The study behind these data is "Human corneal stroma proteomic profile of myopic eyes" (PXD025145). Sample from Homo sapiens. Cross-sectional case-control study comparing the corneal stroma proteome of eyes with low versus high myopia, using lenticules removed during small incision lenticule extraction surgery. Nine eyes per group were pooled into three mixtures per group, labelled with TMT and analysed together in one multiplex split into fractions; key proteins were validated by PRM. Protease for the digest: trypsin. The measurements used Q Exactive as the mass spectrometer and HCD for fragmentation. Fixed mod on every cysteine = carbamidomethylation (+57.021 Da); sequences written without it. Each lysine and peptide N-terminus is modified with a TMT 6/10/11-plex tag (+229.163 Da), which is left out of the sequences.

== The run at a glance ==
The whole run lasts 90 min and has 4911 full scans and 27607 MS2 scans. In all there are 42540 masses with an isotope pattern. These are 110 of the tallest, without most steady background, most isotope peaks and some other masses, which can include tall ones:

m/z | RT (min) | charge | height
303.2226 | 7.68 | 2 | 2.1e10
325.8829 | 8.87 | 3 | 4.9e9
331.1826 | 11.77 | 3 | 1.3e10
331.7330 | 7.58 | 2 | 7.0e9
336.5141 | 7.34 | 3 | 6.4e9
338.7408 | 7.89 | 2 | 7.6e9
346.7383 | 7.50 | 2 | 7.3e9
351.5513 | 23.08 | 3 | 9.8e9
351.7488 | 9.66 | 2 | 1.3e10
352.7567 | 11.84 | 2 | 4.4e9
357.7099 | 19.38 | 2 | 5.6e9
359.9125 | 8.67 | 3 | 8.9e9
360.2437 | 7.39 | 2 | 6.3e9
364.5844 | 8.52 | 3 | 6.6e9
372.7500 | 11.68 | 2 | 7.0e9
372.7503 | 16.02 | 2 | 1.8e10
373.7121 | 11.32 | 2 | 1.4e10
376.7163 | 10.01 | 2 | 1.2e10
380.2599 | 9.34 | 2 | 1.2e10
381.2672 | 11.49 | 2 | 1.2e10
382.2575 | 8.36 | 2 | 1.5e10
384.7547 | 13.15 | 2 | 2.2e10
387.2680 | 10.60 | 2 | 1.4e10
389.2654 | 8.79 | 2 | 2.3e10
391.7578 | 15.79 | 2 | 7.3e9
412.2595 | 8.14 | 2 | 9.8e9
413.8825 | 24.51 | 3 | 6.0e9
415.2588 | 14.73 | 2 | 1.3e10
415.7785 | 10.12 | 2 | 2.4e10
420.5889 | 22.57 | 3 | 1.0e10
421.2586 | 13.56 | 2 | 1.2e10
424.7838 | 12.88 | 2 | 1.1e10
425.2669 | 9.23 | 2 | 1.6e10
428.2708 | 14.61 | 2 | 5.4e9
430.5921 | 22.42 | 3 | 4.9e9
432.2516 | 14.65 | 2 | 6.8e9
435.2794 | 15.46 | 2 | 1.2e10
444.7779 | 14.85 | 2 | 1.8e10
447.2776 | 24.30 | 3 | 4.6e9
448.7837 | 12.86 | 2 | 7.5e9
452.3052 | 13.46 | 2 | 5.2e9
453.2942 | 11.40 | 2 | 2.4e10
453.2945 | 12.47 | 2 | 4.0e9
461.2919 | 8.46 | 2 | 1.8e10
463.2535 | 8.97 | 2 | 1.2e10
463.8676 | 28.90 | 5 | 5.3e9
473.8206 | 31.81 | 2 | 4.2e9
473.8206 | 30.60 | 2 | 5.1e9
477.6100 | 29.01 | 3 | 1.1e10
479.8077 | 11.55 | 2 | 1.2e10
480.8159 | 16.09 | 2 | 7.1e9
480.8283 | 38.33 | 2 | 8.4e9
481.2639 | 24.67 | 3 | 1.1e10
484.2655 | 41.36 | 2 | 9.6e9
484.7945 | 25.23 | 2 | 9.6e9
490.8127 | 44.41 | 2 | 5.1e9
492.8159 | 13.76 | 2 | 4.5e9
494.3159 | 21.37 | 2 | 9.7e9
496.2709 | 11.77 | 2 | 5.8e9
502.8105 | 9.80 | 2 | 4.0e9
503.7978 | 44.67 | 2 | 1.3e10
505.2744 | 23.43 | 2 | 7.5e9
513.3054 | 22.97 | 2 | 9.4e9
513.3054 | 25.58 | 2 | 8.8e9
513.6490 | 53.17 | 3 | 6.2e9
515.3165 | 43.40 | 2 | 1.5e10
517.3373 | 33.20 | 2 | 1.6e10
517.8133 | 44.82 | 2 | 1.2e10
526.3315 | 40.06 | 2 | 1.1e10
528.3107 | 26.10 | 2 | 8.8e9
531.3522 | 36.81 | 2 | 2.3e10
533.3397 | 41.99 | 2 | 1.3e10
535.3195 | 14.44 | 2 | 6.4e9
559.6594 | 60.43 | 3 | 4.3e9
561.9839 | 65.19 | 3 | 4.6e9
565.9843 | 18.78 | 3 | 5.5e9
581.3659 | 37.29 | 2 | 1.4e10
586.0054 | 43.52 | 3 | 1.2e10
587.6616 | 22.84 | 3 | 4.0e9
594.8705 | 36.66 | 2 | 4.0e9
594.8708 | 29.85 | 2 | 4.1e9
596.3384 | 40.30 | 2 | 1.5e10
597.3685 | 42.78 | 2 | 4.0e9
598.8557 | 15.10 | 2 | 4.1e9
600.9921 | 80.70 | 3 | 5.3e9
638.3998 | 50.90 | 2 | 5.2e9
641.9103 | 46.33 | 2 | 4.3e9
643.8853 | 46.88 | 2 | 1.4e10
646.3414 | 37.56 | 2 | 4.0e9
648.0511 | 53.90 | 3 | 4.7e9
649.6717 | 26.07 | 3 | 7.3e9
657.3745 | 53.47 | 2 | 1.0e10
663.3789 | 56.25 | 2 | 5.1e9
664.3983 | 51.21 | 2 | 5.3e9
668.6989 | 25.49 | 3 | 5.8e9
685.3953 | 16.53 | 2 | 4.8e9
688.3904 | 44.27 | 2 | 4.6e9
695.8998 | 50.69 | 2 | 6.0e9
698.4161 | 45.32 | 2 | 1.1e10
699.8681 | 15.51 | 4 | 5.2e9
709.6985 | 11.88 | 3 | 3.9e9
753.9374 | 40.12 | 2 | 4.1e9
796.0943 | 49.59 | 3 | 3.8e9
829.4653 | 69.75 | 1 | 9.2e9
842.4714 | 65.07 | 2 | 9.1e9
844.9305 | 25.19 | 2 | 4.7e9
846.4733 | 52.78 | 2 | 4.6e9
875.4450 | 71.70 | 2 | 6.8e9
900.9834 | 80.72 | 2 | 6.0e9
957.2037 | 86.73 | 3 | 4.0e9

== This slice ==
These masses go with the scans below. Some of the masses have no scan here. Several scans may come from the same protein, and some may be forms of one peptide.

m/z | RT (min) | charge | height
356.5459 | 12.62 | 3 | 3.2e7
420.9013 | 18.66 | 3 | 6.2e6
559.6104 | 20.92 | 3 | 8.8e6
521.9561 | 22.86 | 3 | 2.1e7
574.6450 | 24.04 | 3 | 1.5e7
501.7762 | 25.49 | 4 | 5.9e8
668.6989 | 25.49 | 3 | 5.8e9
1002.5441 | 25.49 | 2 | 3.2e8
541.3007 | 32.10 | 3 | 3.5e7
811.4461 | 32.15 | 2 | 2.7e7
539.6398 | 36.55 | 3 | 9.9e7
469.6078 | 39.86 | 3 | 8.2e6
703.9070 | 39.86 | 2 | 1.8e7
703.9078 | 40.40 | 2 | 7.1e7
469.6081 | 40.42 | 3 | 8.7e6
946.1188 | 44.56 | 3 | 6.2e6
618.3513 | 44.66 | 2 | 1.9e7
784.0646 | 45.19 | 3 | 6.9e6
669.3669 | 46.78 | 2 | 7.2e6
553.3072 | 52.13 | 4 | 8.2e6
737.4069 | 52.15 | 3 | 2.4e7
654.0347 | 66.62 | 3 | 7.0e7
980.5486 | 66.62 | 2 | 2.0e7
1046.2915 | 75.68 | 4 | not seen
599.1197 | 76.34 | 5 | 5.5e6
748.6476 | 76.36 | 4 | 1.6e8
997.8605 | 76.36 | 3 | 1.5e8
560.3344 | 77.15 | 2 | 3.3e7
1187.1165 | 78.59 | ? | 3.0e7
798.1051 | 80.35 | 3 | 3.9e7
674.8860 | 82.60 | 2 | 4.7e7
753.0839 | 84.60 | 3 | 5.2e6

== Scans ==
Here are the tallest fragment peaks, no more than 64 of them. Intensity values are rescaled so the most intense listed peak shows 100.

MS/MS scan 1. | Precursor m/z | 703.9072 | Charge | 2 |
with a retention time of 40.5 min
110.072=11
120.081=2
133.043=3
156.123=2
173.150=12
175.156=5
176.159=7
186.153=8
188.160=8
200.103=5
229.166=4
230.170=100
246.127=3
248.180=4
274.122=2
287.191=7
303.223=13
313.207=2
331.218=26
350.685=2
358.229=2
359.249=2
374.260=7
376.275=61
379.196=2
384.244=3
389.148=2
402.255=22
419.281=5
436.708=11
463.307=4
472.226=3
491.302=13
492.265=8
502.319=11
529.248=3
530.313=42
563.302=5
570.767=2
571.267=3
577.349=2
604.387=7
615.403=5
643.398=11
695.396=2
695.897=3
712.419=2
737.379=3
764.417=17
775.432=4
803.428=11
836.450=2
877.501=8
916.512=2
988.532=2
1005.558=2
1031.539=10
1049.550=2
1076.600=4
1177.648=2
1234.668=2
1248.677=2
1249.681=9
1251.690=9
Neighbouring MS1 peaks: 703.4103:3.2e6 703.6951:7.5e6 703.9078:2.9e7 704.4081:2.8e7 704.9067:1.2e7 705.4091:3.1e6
What each peak is: 133.04 C(cam) immonium, 200.10 internal AQ, 230.17 whole tag, 246.13 internal IC-CO, 274.12 internal IC, 303.22 a1, 331.22 b1, 359.25 y1-NH3, 374.26 a2, 376.28 y1, 384.24 b2-H2O, 389.15 internal CID, 402.26 b2, 491.30 y2, 502.32 a3, 530.31 b3, 604.39 y3, 615.40 a4, 643.40 b4, 695.40 parent-NH3^2, 695.90 parent-NH3^2 M+1, 764.42 y4, 775.43 a5, 803.43 b5, 877.50 y5, 916.51 b6, 988.53 y6-NH3, 1005.56 y6, 1031.54 b7, 1076.60 y7
Candidate: TAQICIDK, probability 99%
Source protein: Collagen alpha-1(VI) chain (COL6A1, P12109)

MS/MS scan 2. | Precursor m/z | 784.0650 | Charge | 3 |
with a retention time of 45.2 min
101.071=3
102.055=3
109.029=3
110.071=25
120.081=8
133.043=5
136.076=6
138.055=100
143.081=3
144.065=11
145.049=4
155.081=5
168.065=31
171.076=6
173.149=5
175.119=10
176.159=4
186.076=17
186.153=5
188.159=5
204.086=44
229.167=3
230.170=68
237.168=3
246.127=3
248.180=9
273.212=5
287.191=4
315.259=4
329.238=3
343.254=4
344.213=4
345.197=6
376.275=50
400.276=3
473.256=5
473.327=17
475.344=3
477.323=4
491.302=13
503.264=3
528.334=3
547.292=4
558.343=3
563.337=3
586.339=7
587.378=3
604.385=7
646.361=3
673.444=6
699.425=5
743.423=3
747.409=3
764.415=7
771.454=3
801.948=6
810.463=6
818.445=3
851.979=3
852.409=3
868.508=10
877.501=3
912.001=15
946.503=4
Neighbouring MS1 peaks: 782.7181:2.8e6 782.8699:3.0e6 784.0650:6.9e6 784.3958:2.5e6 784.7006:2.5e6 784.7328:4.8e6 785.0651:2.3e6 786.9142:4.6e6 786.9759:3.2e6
What each peak is: 101.07 Q immonium, 133.04 C(cam) immonium, 138.06 HexNAc fragment, 144.07 HexNAc fragment, 168.07 HexNAc-2H2O, 186.08 HexNAc-H2O, 204.09 HexNAc, 230.17 whole tag, 344.21 b1, 376.28 y1, 491.30 y2, 604.39 y3, 743.42 b5, 764.42 y4, 810.46 Y0^2, 877.50 y5, 912.00 Y1^2
Candidate: N(HexNAc2Hex2)VTAQICIDK, probability 90%
Source protein: Collagen alpha-1(VI) chain (COL6A1, P12109)

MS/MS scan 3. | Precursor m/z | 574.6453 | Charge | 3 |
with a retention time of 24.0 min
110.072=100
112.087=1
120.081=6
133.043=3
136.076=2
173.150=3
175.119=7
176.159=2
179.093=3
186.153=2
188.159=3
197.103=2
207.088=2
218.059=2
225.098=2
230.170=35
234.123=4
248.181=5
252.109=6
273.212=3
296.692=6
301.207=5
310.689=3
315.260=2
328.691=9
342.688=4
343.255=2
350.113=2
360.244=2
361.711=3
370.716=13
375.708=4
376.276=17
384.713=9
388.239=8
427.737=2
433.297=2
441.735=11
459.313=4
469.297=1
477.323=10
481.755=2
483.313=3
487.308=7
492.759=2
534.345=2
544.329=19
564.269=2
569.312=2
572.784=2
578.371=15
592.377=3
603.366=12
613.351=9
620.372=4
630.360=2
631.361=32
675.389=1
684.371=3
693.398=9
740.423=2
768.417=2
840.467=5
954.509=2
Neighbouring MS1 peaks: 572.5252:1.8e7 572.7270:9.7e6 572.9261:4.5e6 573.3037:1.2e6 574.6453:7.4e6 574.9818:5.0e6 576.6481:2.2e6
What each peak is: 110.07 H immonium, 120.08 F immonium, 197.10 internal SH-CO, 207.09 internal SH-H2O, 225.10 internal SH, 230.17 whole tag, 252.11 internal HN, 273.21 a1, 301.21 b1, 360.24 a2, 375.71 b6-H2O^2, 376.28 y1, 384.71 b6^2, 388.24 b2, 441.74 b7^2, 459.31 a3, 469.30 b3-H2O, 477.32 y2, 487.31 b3, 544.33 b4, 564.27 b9-NH3^2, 572.78 b9^2, 578.37 y3, 603.37 a5, 613.35 b5-H2O, 631.36 b5, 675.39 y4-H2O, 693.40 y4, 740.42 a6, 768.42 b6, 840.47 y5, 954.51 y6
Candidate: ASVGSHNFDTTK, probability 99%
Source protein: Collagen alpha-1(VI) chain (COL6A1, P12109)

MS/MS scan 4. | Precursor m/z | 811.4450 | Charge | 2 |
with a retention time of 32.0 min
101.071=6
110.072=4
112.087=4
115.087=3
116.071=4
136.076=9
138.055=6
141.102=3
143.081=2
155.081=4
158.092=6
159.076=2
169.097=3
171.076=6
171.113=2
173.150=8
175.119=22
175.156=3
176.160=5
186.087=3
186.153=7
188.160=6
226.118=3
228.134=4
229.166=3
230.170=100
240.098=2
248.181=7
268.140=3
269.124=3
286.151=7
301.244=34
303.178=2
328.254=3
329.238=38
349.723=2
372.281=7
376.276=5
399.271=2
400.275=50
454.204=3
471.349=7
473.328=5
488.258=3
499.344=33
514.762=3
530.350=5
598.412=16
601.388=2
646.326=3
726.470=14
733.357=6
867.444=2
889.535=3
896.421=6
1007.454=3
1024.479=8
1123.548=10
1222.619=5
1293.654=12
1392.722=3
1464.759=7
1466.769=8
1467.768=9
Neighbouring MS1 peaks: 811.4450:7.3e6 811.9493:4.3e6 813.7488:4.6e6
What each peak is: 101.07 Q immonium, 112.09 R-NH3 immonium, 136.08 Y immonium, 158.09 y1-NH3, 159.08 internal GT, 171.11 internal AV, 175.12 y1, 186.09 internal GQ, 228.13 internal VQ, 230.17 whole tag, 286.15 y2-NH3, 301.24 a1, 303.18 y2, 329.24 b1, 372.28 a2, 400.28 b2, 471.35 a3, 488.26 y4, 499.34 b3, 598.41 b4, 646.33 y6, 726.47 b5, 733.36 y7, 889.54 b6, 896.42 y8, 1007.45 y9-NH3, 1024.48 y9, 1123.55 y10, 1222.62 y11, 1293.65 y12
Candidate: VAVVQYSGTGQQR, probability 99%
Source protein: Collagen alpha-1(VI) chain (COL6A1, P12109)

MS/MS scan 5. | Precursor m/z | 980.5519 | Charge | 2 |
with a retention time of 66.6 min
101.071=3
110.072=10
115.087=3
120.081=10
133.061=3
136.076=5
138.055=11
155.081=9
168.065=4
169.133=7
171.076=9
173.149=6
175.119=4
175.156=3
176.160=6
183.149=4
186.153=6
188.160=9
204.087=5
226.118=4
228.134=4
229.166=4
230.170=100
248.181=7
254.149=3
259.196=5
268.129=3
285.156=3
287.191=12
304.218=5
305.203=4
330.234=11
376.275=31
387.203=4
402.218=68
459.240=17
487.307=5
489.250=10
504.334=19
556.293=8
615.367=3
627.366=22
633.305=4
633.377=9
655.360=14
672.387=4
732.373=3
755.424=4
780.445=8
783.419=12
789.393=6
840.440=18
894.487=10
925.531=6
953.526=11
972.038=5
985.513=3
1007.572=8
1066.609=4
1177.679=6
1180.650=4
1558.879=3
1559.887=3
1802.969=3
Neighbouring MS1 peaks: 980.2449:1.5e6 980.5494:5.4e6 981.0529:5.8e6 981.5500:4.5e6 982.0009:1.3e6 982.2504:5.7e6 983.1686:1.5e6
What each peak is: 101.07 Q immonium, 120.08 F immonium, 155.08 internal GP, 228.13 internal VQ, 230.17 whole tag, 254.15 internal GPV, 259.20 a1, 285.16 internal VQG, 287.19 b1, 376.28 y1, 402.22 b2, 459.24 b3, 487.31 y2-NH3, 504.33 y2, 556.29 b4, 615.37 y3-H2O, 627.37 a5, 633.38 y3, 655.36 b5, 755.42 a6, 780.45 y4, 783.42 b6, 840.44 b7, 894.49 y5, 925.53 a8, 953.53 b8, 972.04 parent-NH3^2, 1007.57 y6, 1066.61 b9, 1177.68 y8, 1180.65 b10, 1558.88 y12, 1559.89 y12 M+1
Candidate: GDGPVQGIINFEQK, probability 99%
Source protein: Superoxide dismutase [Cu-Zn] (SOD1, P00441)

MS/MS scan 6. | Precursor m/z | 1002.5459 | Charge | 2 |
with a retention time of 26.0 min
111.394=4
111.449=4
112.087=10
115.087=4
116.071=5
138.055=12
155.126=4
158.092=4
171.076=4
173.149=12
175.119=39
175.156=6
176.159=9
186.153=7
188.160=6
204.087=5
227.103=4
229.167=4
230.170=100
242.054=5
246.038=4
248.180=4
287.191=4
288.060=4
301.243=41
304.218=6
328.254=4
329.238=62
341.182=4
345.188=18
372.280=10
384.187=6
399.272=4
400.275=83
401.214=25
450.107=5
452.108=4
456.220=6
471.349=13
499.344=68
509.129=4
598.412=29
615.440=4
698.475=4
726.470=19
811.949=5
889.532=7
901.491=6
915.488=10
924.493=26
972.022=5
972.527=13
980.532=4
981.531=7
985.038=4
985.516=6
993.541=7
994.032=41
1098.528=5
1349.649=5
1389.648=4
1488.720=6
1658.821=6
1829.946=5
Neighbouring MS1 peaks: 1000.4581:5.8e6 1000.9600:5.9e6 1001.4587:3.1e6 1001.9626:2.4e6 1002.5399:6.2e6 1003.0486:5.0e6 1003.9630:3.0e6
Against scan 4, the neutral mass is about 382.20 Da heavier. Shared peaks include that scan's b1, b2, b3, b4, b5, b6 and y1.
What each peak is: 112.09 R-NH3 immonium, 158.09 y1-NH3, 175.12 y1, 227.10 internal PE, 230.17 whole tag, 301.24 a1, 329.24 b1, 372.28 a2, 384.19 y3-NH3, 400.28 b2, 401.21 y3, 471.35 a3, 499.34 b3, 598.41 b4, 698.48 a5, 726.47 b5, 889.53 b6, 915.49 b15^2, 993.54 parent-H2O^2, 994.03 parent-NH3^2, 1098.53 y10-NH3, 1389.65 y12-NH3, 1488.72 y13-NH3, 1658.82 y15-NH3
Candidate: VAVVQYSGTGQQRPER, probability 99%
Source protein: Collagen alpha-1(VI) chain (COL6A1, P12109)

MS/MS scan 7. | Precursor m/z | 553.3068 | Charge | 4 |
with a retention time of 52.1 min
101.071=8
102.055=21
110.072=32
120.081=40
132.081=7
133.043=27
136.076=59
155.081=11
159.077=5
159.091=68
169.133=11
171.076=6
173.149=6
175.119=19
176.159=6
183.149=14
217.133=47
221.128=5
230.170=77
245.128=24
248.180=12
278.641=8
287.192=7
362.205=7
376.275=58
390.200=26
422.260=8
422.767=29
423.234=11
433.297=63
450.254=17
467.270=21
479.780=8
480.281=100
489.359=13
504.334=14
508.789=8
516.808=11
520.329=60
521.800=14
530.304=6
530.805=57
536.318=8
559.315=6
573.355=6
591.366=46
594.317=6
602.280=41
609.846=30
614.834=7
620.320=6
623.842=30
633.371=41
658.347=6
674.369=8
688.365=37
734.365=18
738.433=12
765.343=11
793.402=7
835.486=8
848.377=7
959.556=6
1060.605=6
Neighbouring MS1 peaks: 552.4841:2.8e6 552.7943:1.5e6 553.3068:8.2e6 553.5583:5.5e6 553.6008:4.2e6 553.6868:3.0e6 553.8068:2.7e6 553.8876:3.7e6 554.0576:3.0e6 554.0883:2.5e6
What each peak is: 102.06 E immonium, 120.08 F immonium, 159.08 internal AS, 159.09 W immonium, 217.13 internal PF-CO, 230.17 whole tag, 245.13 internal PF, 376.28 y1, 422.77 b4^2, 433.30 y2, 480.28 b5^2, 520.33 y3, 521.80 b6-H2O^2, 530.81 b6^2, 573.36 y4-H2O, 591.37 y4, 614.83 b7-H2O^2, 623.84 b7^2, 688.37 b8^2, 738.43 y5, 835.49 y6, 959.56 b5, 1060.61 b6
Candidate: KAADDTWEPFASGK, probability 99%
Source protein: Transthyretin (TTR, P02766)

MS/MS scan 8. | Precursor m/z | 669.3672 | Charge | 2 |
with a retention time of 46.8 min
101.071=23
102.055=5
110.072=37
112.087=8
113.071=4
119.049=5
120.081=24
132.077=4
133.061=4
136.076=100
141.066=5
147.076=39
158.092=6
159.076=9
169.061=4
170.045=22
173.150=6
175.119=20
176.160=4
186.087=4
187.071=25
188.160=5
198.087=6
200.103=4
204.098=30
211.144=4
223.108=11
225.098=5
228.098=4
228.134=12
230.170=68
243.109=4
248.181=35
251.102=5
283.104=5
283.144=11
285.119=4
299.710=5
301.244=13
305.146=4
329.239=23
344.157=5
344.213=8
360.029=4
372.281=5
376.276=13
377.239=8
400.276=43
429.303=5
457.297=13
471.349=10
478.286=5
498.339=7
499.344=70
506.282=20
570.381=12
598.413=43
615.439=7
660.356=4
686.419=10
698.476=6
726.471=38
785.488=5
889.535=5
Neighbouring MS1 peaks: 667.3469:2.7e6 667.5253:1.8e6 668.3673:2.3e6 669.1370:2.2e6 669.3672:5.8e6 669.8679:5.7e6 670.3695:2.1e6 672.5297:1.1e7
Against scan 4, this peptide measures about 284.16 Da lighter. The peaks in common include that scan's b1, b2, b3, b4, b5 and b6. Moved by the same mass: that scan's y4 to 204.10 (y2 here).
What each peak is: 101.07 Q immonium, 136.08 Y immonium, 141.07 internal GT-H2O, 147.08 y1, 159.08 internal GT, 186.09 y2-H2O, 187.07 y2-NH3, 204.10 y2, 223.11 internal YS-CO, 228.13 internal VQ, 230.17 whole tag, 251.10 internal YS, 301.24 a1, 305.15 y3, 329.24 b1, 344.16 y4-H2O, 372.28 a2, 400.28 b2, 471.35 a3, 499.34 b3, 598.41 b4, 660.36 parent-H2O^2, 698.48 a5, 726.47 b5, 889.54 b6
Candidate: VAVVQYSGTGQ, probability 99%
Source protein: Collagen alpha-1(VI) chain (COL6A1, P12109)

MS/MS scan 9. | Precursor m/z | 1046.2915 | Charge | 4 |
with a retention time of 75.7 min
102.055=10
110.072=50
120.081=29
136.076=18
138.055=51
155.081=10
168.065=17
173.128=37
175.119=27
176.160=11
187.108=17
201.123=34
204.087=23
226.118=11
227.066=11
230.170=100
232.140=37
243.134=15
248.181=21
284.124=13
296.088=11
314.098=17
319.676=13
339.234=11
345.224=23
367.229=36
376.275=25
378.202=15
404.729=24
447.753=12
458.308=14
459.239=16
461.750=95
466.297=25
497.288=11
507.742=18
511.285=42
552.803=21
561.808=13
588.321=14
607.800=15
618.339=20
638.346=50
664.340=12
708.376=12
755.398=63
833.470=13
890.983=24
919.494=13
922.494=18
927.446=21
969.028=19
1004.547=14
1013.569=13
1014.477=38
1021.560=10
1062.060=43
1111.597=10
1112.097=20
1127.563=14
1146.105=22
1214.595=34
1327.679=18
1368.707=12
What each peak is: 102.06 E immonium, 110.07 H immonium, 173.13 internal VT-CO, 175.12 y1, 187.11 internal VS, 201.12 internal VT, 230.17 whole tag, 232.14 y2, 243.13 internal IE, 319.68 b4^2, 339.23 a1, 345.22 y3, 367.23 b1, 378.20 y6^2, 404.73 b6^2, 458.31 y4, 461.75 b7^2, 466.30 b2, 507.74 y9^2, 511.29 b8^2, 552.80 b9-H2O^2, 561.81 b9^2, 588.32 b10-H2O^2, 607.80 y11^2, 618.34 y5, 638.35 b4, 664.34 y12^2, 708.38 b17^3, 755.40 y6, 833.47 b12^2, 890.98 b13^2, 919.49 b14^2, 922.49 b7, 927.45 y8, 969.03 b15^2, 1004.55 b16^2, 1014.48 y9, 1021.56 b8, 1062.06 b17^2, 1111.60 b18^2, 1112.10 b18^2 M+1, 1127.56 y10, 1146.11 b19-H2O^2, 1214.60 y11, 1327.68 y12
Candidate: HVGDLGNVTADKDGVADVSIEDSVISLSGDHCIIGR at M+3, probability 99%
Source protein: Superoxide dismutase [Cu-Zn] (SOD1, P00441)

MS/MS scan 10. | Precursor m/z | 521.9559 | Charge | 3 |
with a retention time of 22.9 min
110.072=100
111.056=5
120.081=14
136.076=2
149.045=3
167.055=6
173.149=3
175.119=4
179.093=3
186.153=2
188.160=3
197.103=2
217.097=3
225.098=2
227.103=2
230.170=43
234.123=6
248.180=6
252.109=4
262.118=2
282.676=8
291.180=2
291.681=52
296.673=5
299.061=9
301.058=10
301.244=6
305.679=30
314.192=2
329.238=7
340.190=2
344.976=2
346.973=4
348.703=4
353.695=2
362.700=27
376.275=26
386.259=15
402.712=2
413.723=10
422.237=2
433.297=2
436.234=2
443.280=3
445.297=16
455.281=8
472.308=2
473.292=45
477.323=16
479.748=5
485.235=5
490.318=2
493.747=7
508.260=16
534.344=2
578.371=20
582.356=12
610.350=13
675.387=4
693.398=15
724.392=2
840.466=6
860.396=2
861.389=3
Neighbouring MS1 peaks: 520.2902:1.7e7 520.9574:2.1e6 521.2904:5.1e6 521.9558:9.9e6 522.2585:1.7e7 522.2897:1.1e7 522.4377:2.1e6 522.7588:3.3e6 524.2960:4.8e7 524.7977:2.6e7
Relative to scan 3, this peptide measures about 158.07 Da lighter. Recurring here: scan 3's y1, y2, y3, y4 and y5. Shifted by that mass, divided by the ion's charge: that scan's b3 to 329.24 (b1 here), b4 to 386.26 (b2 here), b5 to 473.29 (b3 here), b6 to 610.35 (b4 here), b6^2 to 305.68 (b4^2 here).
What each peak is: 110.07 H immonium, 120.08 F immonium, 197.10 internal SH-CO, 225.10 internal SH, 230.17 whole tag, 234.12 internal NF-CO, 252.11 internal HN, 262.12 internal NF, 296.67 b4-H2O^2, 301.24 a1, 305.68 b4^2, 329.24 b1, 353.70 b5-H2O^2, 362.70 b5^2, 376.28 y1, 386.26 b2, 436.23 b6^2, 445.30 a3, 455.28 b3-H2O, 473.29 b3, 477.32 y2, 485.24 b7-NH3^2, 493.75 b7^2, 578.37 y3, 582.36 a4, 610.35 b4, 675.39 y4-H2O, 693.40 y4, 724.39 b5, 840.47 y5
Candidate: VGSHNFDTTK, probability 99%
Source protein: Collagen alpha-1(VI) chain (COL6A1, P12109)

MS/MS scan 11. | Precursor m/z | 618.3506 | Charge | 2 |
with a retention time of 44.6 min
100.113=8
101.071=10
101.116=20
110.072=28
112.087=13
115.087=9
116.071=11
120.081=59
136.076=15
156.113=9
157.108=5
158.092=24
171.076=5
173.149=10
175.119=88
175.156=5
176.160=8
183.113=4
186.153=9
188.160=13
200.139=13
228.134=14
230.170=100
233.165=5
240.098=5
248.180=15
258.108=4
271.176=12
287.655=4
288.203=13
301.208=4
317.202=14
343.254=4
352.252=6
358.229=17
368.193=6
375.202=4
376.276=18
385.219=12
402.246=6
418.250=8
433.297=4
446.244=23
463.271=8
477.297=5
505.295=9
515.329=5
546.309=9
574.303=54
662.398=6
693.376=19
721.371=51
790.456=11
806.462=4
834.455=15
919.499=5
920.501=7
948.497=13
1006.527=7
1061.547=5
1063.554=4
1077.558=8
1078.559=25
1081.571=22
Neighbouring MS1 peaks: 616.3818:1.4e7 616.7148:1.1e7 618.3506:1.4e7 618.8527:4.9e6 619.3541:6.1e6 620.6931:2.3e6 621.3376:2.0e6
What each peak is: 101.07 Q immonium, 112.09 R-NH3 immonium, 120.08 F immonium, 157.11 y1-H2O, 158.09 y1-NH3, 175.12 y1, 200.14 internal IN-CO, 228.13 internal IN, 230.17 whole tag, 240.10 internal EQ-H2O, 258.11 internal EQ, 271.18 y2-NH3, 288.20 y2, 317.20 b1, 375.20 internal FIN, 385.22 y3-NH3, 402.25 y3, 418.25 a2, 446.24 b2, 515.33 y4, 546.31 a3, 574.30 b3, 662.40 y5, 693.38 a4, 721.37 b4, 790.46 y6, 806.46 a5, 834.46 b5, 919.50 y7, 920.50 a6, 948.50 b6
Candidate: SEQFINLR, probability 99%
Source protein: Calpain-1 catalytic subunit (CAPN1, P07384)

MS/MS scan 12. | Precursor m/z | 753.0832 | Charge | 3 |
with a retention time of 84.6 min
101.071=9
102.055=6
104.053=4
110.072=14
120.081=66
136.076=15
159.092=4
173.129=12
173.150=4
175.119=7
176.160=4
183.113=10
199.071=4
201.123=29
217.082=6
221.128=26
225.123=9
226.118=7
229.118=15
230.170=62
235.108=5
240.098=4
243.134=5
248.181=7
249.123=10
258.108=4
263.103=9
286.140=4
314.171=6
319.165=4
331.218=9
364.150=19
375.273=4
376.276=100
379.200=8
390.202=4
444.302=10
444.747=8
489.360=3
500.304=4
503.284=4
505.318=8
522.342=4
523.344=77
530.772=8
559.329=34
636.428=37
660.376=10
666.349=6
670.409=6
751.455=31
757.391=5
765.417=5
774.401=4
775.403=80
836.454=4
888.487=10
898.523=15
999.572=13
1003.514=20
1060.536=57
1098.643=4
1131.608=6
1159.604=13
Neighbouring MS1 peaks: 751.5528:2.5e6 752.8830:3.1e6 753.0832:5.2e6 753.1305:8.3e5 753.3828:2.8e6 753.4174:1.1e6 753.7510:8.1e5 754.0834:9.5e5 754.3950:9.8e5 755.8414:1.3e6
What each peak is: 120.08 F immonium, 173.13 internal VT-CO, 183.11 internal VT-H2O, 199.07 internal DT-H2O, 201.12 internal VT, 217.08 internal DT, 221.13 internal TF-CO, 229.12 internal LD, 230.17 whole tag, 235.11 internal FD-CO, 249.12 internal TF, 263.10 internal FD, 286.14 internal LDG, 331.22 b1, 364.15 internal TFD, 376.28 y1, 444.30 b2, 523.34 y2, 559.33 b3, 636.43 y3, 660.38 b4, 751.46 y4, 757.39 b5-H2O, 775.40 b5, 888.49 b6, 898.52 y5, 999.57 y6, 1003.51 b7, 1060.54 b8, 1098.64 y7, 1131.61 a9, 1159.60 b9
Candidate: TLDTDLDGVVTFDLFK, probability 99%
Source protein: Calpain-1 catalytic subunit (CAPN1, P07384)

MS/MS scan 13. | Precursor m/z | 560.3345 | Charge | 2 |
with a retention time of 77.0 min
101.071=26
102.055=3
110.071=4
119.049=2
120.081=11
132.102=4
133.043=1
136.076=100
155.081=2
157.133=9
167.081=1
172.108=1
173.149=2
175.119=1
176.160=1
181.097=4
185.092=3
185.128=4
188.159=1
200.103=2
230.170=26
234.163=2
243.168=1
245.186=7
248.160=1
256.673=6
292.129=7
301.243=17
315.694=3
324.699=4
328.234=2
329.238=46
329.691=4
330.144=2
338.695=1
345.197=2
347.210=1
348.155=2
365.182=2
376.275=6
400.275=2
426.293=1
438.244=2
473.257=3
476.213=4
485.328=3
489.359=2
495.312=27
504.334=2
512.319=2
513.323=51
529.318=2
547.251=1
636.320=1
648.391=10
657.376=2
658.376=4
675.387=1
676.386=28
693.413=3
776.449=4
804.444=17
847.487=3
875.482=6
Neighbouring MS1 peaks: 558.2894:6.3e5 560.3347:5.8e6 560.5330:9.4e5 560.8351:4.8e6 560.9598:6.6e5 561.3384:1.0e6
What each peak is: 101.07 Q immonium, 132.10 y1, 136.08 Y immonium, 157.13 internal AL-CO, 167.08 internal PS-H2O, 172.11 internal QA-CO, 185.09 internal PS, 185.13 internal AL, 200.10 internal QA, 230.17 whole tag, 245.19 y2, 292.13 internal YQ, 301.24 a1, 329.24 b1, 330.14 internal PSY-H2O, 348.16 internal PSY, 426.29 b2, 476.21 internal PSYQ, 485.33 a3, 495.31 b3-H2O, 513.32 b3, 547.25 internal PSYQA, 648.39 a4, 658.38 b4-H2O, 676.39 b4, 776.45 a5, 804.44 b5, 847.49 a6, 875.48 b6
Candidate: VPSYQALL, probability 99%
Source protein: Collagen alpha-1(VI) chain (COL6A1, P12109)

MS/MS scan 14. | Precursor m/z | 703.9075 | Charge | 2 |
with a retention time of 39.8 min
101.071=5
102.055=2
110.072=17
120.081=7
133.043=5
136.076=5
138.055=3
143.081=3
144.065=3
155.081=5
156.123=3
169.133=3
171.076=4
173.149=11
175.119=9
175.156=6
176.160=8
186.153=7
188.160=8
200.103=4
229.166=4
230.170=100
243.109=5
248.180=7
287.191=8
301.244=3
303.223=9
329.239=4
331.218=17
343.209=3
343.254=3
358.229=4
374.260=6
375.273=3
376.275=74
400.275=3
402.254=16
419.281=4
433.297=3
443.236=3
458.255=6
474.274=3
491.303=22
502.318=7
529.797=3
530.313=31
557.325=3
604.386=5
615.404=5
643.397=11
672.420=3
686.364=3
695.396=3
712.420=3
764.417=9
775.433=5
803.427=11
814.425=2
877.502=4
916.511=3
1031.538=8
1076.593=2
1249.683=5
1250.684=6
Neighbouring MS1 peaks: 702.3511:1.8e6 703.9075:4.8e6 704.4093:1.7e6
Same precursor as scan 1. The peaks in common include that scan's b6, b7, y1, y2, y3, y4, y5 and y7.
What each peak is: 101.07 Q immonium, 133.04 C(cam) immonium, 200.10 internal AQ, 230.17 whole tag, 303.22 a1, 331.22 b1, 374.26 a2, 376.28 y1, 402.25 b2, 474.27 y2-NH3, 491.30 y2, 502.32 a3, 529.80 y7-H2O^2, 530.31 b3, 604.39 y3, 615.40 a4, 643.40 b4, 695.40 parent-NH3^2, 764.42 y4, 775.43 a5, 803.43 b5, 877.50 y5, 916.51 b6, 1031.54 b7, 1076.59 y7
Candidate: TAQICIDK, probability 99%
Source protein: Collagen alpha-1(VI) chain (COL6A1, P12109)

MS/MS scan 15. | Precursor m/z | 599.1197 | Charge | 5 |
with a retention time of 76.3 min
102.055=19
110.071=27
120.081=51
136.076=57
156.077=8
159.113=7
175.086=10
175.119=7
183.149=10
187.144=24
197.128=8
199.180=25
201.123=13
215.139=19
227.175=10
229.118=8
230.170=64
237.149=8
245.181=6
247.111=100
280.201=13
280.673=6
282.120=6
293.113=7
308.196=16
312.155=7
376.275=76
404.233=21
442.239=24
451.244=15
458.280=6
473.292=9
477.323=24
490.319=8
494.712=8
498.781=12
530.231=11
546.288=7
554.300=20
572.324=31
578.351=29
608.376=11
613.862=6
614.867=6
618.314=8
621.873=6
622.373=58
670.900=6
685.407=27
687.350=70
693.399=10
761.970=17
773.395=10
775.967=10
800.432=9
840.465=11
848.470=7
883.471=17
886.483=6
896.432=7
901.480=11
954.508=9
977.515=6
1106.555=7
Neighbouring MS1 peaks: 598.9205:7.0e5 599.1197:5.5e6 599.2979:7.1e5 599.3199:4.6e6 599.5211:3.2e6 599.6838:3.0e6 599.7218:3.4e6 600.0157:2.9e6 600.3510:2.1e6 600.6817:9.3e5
Relative to scan 3, this peptide measures about 1269.65 Da heavier. Shared peaks include scan 3's y1, y2, y4, y5 and y6.
What each peak is: 110.07 H immonium, 120.08 F immonium, 230.17 whole tag, 282.12 internal GSH, 376.28 y1, 404.23 b2, 473.29 a3, 477.32 y2, 546.29 y7^2, 572.32 b4, 618.31 y9^2, 687.35 b5, 693.40 y4, 800.43 b6, 840.47 y5, 883.47 b7-H2O, 901.48 b7, 954.51 y6
Candidate: SSPADITILLDGSASVGSHNFDTTK, probability 99%
Source protein: Collagen alpha-1(VI) chain (COL6A1, P12109)

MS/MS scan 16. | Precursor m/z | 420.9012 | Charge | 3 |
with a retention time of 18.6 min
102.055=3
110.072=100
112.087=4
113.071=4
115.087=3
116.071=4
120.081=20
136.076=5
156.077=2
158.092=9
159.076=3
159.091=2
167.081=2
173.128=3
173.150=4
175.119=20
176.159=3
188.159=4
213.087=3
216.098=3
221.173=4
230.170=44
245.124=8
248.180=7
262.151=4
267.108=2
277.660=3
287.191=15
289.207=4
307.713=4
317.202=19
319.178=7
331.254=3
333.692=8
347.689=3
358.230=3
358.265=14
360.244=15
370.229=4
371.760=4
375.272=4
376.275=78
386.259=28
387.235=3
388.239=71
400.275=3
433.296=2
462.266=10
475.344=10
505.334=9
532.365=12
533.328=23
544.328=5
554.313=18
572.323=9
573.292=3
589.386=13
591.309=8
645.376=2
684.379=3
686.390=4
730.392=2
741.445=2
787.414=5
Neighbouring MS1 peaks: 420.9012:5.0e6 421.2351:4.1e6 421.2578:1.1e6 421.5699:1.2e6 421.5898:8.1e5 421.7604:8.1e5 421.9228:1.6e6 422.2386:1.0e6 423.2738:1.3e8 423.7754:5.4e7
What each peak is: 110.07 H immonium, 112.09 R-NH3 immonium, 120.08 F immonium, 158.09 y1-NH3, 175.12 y1, 230.17 whole tag, 245.12 y2-NH3, 262.15 y2, 287.19 b1, 358.27 a2, 386.26 b2, 462.27 y4, 505.33 a3, 533.33 b3, 591.31 y5
Candidate: GVFHQ(deam)TVSR, probability 99%
Source protein: Collagen alpha-1(VI) chain (COL6A1, P12109)

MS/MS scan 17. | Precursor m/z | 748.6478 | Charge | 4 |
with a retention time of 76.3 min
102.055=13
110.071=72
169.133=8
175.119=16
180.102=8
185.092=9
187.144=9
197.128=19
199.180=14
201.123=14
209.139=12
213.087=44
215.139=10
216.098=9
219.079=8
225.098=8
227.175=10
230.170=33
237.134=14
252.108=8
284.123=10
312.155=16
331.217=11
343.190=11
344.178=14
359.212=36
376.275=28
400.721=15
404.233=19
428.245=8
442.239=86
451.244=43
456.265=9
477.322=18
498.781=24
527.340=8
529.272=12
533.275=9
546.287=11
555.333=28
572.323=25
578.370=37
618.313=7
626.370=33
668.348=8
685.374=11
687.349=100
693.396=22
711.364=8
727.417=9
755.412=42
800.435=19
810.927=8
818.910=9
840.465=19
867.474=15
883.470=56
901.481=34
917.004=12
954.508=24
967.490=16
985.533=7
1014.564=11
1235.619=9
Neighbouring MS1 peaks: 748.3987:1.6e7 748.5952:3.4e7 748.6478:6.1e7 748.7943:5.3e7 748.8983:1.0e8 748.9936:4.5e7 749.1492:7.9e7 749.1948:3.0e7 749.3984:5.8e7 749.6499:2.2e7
The same neutral mass as scan 15, at another charge and at about the same time. Recurring here: scan 15's b7, y1, y2, y4, y5, y6, y7^2 and y9^2.
What each peak is: 110.07 H immonium, 185.09 internal SP, 187.14 internal IT-CO, 197.13 internal IT-H2O, 199.18 internal IL-CO, 215.14 internal IT, 216.10 internal GSA, 225.10 internal SH, 227.18 internal IL, 230.17 whole tag, 252.11 internal HN, 284.12 internal PAD, 376.28 y1, 404.23 b2, 477.32 y2, 546.29 y7^2, 572.32 b4, 578.37 y3, 618.31 y9^2, 687.35 b5, 693.40 y4, 711.36 y11^2, 800.44 b6, 818.91 y14^2, 840.47 y5, 883.47 b7-H2O, 901.48 b7, 954.51 y6, 1014.56 b8, 1235.62 y9
Candidate: SSPADITILLDGSASVGSHNFDTTK, probability 99%
Source protein: Collagen alpha-1(VI) chain (COL6A1, P12109)

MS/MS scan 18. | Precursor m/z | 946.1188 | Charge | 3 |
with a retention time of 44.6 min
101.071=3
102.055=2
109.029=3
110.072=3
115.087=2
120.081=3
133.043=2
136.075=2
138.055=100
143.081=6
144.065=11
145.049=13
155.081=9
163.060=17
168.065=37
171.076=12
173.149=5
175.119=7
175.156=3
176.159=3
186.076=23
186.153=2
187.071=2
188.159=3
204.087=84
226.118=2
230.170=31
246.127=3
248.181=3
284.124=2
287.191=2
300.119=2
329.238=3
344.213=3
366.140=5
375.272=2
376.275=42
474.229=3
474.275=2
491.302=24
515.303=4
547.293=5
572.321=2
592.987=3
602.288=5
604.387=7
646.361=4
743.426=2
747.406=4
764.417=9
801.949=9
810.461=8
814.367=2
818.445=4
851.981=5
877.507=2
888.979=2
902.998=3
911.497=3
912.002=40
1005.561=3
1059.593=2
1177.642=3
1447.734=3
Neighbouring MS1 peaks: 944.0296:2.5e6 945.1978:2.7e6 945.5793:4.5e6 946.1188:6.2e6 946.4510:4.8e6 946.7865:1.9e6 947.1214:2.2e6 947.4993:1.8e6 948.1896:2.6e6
What each peak is: 101.07 Q immonium, 133.04 C(cam) immonium, 138.06 HexNAc fragment, 144.07 HexNAc fragment, 168.07 HexNAc-2H2O, 186.08 HexNAc-H2O, 204.09 HexNAc, 230.17 whole tag, 344.21 b1, 366.14 HexHexNAc, 376.28 y1, 474.28 y2-NH3, 491.30 y2, 604.39 y3, 743.43 b5, 764.42 y4, 810.46 Y0^2, 877.51 y5, 912.00 Y1^2, 1005.56 y6, 1177.64 y8
Candidate: N(HexNAc2Hex5)VTAQICIDK, probability 90%
Source protein: Collagen alpha-1(VI) chain (COL6A1, P12109)

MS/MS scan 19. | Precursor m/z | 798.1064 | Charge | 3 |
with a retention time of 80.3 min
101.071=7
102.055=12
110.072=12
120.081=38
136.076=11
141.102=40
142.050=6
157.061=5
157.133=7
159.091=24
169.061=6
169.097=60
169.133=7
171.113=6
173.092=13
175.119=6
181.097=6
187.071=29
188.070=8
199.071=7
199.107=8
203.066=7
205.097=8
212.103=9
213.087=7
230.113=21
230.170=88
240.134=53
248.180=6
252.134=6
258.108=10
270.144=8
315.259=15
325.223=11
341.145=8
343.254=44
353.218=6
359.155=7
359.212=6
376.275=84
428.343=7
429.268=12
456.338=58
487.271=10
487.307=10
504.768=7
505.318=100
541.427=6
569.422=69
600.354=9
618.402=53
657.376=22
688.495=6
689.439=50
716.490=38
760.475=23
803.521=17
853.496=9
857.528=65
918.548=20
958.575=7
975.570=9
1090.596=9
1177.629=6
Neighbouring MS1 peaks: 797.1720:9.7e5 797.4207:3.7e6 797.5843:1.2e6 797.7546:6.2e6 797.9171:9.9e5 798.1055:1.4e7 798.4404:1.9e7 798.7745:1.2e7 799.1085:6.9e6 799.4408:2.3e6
What each peak is: 102.06 E immonium, 120.08 F immonium, 141.10 internal PA-CO, 169.10 internal PA, 171.11 internal TP-CO, 173.09 internal AT, 181.10 internal TP-H2O, 187.07 internal Q(deam)G, 199.11 internal TP, 203.07 internal SD, 212.10 internal GAT-H2O, 230.11 internal GAT, 230.17 whole tag, 240.13 internal PAA, 252.13 internal ATP-H2O, 258.11 internal Q(deam)GA, 270.14 internal ATP, 315.26 a1, 343.25 b1, 353.22 internal PAAI, 359.16 internal Q(deam)GAT, 376.28 y1, 428.34 a2, 429.27 y6^2, 456.34 b2, 487.31 y2-H2O, 505.32 y2, 541.43 a3, 569.42 b3, 618.40 y3, 688.50 a4, 689.44 y4, 716.49 b4, 760.48 y5, 803.52 b5, 857.53 y6, 918.55 b6, 958.58 y7, 975.57 b7, 1090.60 b8, 1177.63 b9
Candidate: LLLFSDGN(deam)SQ(deam)GATPAAIEK, probability 80%; else LLLFSDGN(deam)SQGATPAAIEK at M+1, probability 15%
Source protein: Collagen alpha-1(VI) chain (COL6A1, P12109)

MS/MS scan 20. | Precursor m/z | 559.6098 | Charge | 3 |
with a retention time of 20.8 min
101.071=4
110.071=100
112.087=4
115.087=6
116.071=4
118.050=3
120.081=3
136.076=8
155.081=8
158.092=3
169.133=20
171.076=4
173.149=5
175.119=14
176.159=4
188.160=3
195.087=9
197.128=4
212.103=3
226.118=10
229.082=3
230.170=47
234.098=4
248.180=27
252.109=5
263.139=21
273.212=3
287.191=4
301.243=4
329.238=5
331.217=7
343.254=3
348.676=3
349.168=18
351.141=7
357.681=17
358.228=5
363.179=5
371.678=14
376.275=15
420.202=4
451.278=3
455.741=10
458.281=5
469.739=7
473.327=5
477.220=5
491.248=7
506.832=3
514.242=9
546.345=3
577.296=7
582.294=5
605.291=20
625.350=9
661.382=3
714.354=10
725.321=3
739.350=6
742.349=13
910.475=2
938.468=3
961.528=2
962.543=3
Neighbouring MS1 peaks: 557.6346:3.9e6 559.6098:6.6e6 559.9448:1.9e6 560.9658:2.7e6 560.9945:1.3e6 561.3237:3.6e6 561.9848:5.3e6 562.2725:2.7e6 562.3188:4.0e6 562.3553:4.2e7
What each peak is: 101.07 Q immonium, 110.07 H immonium, 120.08 F immonium, 212.10 internal GGP, 230.17 whole tag, 252.11 internal HGG, 263.14 y2, 331.22 b1, 363.18 internal PQH, 371.68 b4^2, 420.20 b5^2, 469.74 b6^2, 477.22 internal PQHGG, 491.25 b2, 514.24 y5, 577.30 a3, 582.29 b8^2, 605.29 b3, 714.35 a4, 725.32 b4-NH3, 739.35 y7, 742.35 b4, 910.48 a6, 938.47 b6
Candidate: TCNHPVPQHGGPF, probability 99%
Source protein: Properdin (CFP, P27918)

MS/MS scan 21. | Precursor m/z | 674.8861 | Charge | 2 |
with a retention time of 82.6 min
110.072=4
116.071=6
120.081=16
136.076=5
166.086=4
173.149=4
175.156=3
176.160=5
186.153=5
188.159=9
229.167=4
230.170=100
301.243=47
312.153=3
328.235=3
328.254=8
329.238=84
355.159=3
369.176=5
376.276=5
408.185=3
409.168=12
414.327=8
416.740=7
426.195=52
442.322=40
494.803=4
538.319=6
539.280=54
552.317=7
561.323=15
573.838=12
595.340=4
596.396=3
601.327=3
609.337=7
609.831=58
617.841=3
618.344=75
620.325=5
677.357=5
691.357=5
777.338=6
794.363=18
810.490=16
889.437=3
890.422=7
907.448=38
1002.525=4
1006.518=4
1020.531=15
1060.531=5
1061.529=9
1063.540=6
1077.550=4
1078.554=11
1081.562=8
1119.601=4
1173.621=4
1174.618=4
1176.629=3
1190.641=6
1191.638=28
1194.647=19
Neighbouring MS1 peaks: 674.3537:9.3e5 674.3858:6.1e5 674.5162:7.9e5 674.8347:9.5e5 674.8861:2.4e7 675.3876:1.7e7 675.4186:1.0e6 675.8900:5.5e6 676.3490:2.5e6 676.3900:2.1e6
What each peak is: nothing assigned
Candidate: unidentified

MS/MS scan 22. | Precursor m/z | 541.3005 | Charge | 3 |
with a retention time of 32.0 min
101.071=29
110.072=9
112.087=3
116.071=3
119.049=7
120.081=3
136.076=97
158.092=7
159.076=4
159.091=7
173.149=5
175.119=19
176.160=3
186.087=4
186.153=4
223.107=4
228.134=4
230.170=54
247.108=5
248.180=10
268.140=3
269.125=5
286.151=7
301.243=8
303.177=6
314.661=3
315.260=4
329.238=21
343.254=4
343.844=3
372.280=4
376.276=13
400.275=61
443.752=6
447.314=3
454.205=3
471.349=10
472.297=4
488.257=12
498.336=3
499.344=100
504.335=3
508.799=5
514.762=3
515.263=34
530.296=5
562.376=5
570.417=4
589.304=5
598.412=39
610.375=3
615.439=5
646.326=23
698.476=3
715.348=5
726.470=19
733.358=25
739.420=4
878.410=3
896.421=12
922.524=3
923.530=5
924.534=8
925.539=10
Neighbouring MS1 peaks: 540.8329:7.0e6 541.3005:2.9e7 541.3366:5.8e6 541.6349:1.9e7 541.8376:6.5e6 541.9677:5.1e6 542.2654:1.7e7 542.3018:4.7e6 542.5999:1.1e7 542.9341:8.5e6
The same neutral mass as scan 4, at another charge and at about the same time. The peaks in common include scan 4's b4, b5, y1, y2, y4, y6, y7 and y8.
What each peak is: 101.07 Q immonium, 112.09 R-NH3 immonium, 136.08 Y immonium, 158.09 y1-NH3, 159.08 internal GT, 175.12 y1, 186.09 internal GQ, 228.13 internal VQ, 230.17 whole tag, 286.15 y2-NH3, 301.24 a1, 303.18 y2, 314.66 y6-H2O^2, 329.24 b1, 372.28 a2, 400.28 b2, 471.35 a3, 488.26 y4, 499.34 b3, 570.42 a4, 589.30 y5, 598.41 b4, 646.33 y6, 698.48 a5, 715.35 y7-H2O, 726.47 b5, 733.36 y7, 878.41 y8-H2O, 896.42 y8
Candidate: VAVVQYSGTGQQR, probability 99%
Source protein: Collagen alpha-1(VI) chain (COL6A1, P12109)

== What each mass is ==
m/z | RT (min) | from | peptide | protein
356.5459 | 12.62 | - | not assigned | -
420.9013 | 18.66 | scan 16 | GVFHQ(deam)TVSR | COL6A1
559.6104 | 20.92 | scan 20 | TCNHPVPQHGGPF | CFP
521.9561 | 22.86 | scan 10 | VGSHNFDTTK | COL6A1
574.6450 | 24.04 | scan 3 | ASVGSHNFDTTK | COL6A1
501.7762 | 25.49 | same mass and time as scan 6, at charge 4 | VAVVQYSGTGQQRPER | COL6A1
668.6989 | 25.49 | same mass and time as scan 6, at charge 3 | VAVVQYSGTGQQRPER | COL6A1
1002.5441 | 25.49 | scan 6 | VAVVQYSGTGQQRPER | COL6A1
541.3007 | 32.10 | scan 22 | VAVVQYSGTGQQR | COL6A1
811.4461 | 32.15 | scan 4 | VAVVQYSGTGQQR | COL6A1
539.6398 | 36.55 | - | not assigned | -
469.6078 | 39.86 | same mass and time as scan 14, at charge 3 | TAQICIDK | COL6A1
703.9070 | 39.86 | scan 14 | TAQICIDK | COL6A1
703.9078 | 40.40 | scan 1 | TAQICIDK | COL6A1
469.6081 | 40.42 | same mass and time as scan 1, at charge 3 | TAQICIDK | COL6A1
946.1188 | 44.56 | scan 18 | N(HexNAc2Hex5)VTAQICIDK | COL6A1
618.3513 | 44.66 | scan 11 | SEQFINLR | CAPN1
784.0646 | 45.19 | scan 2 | N(HexNAc2Hex2)VTAQICIDK | COL6A1
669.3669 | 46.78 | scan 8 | VAVVQYSGTGQ | COL6A1
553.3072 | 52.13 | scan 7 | KAADDTWEPFASGK | TTR
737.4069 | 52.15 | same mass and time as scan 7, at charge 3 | KAADDTWEPFASGK | TTR
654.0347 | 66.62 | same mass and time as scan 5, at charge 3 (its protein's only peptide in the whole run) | GDGPVQGIINFEQK | SOD1 (rests on one peptide)
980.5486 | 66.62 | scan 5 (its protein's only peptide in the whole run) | GDGPVQGIINFEQK | SOD1 (rests on one peptide)
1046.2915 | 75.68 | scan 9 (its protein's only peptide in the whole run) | HVGDLGNVTADKDGVADVSIEDSVISLSGDHCIIGR at M+3 | SOD1 (rests on one peptide)
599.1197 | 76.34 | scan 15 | SSPADITILLDGSASVGSHNFDTTK | COL6A1
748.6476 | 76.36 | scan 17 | SSPADITILLDGSASVGSHNFDTTK | COL6A1
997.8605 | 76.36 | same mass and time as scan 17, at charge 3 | SSPADITILLDGSASVGSHNFDTTK | COL6A1
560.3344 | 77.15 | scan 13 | VPSYQALL | COL6A1
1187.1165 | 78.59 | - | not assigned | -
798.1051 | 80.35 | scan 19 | LLLFSDGN(deam)SQ(deam)GATPAAIEK (uncertain) | COL6A1
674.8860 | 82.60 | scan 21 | not assigned | -
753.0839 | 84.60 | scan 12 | TLDTDLDGVVTFDLFK | CAPN1

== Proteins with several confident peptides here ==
- Scans 1, 2, 3, 4, 6, 8, 10, 13, 14, 15, 16, 17, 18, 19 and 22: 11 peptides of Collagen alpha-1(VI) chain (COL6A1, P12109). These scans cover residues 804-813, 825-849, 873-888, 939-957, 1006-1013 and 1015-1023 of its 1028 residues.
- Scans 5 and 9: 2 peptides of Superoxide dismutase [Cu-Zn] (SOD1, P00441). These scans cover residues 11-24 and 81-116 of its 154 residues.
- Scans 11 and 12: 2 peptides of Calpain-1 catalytic subunit (CAPN1, P07384). These scans cover residues 474-481 and 691-706 of its 714 residues.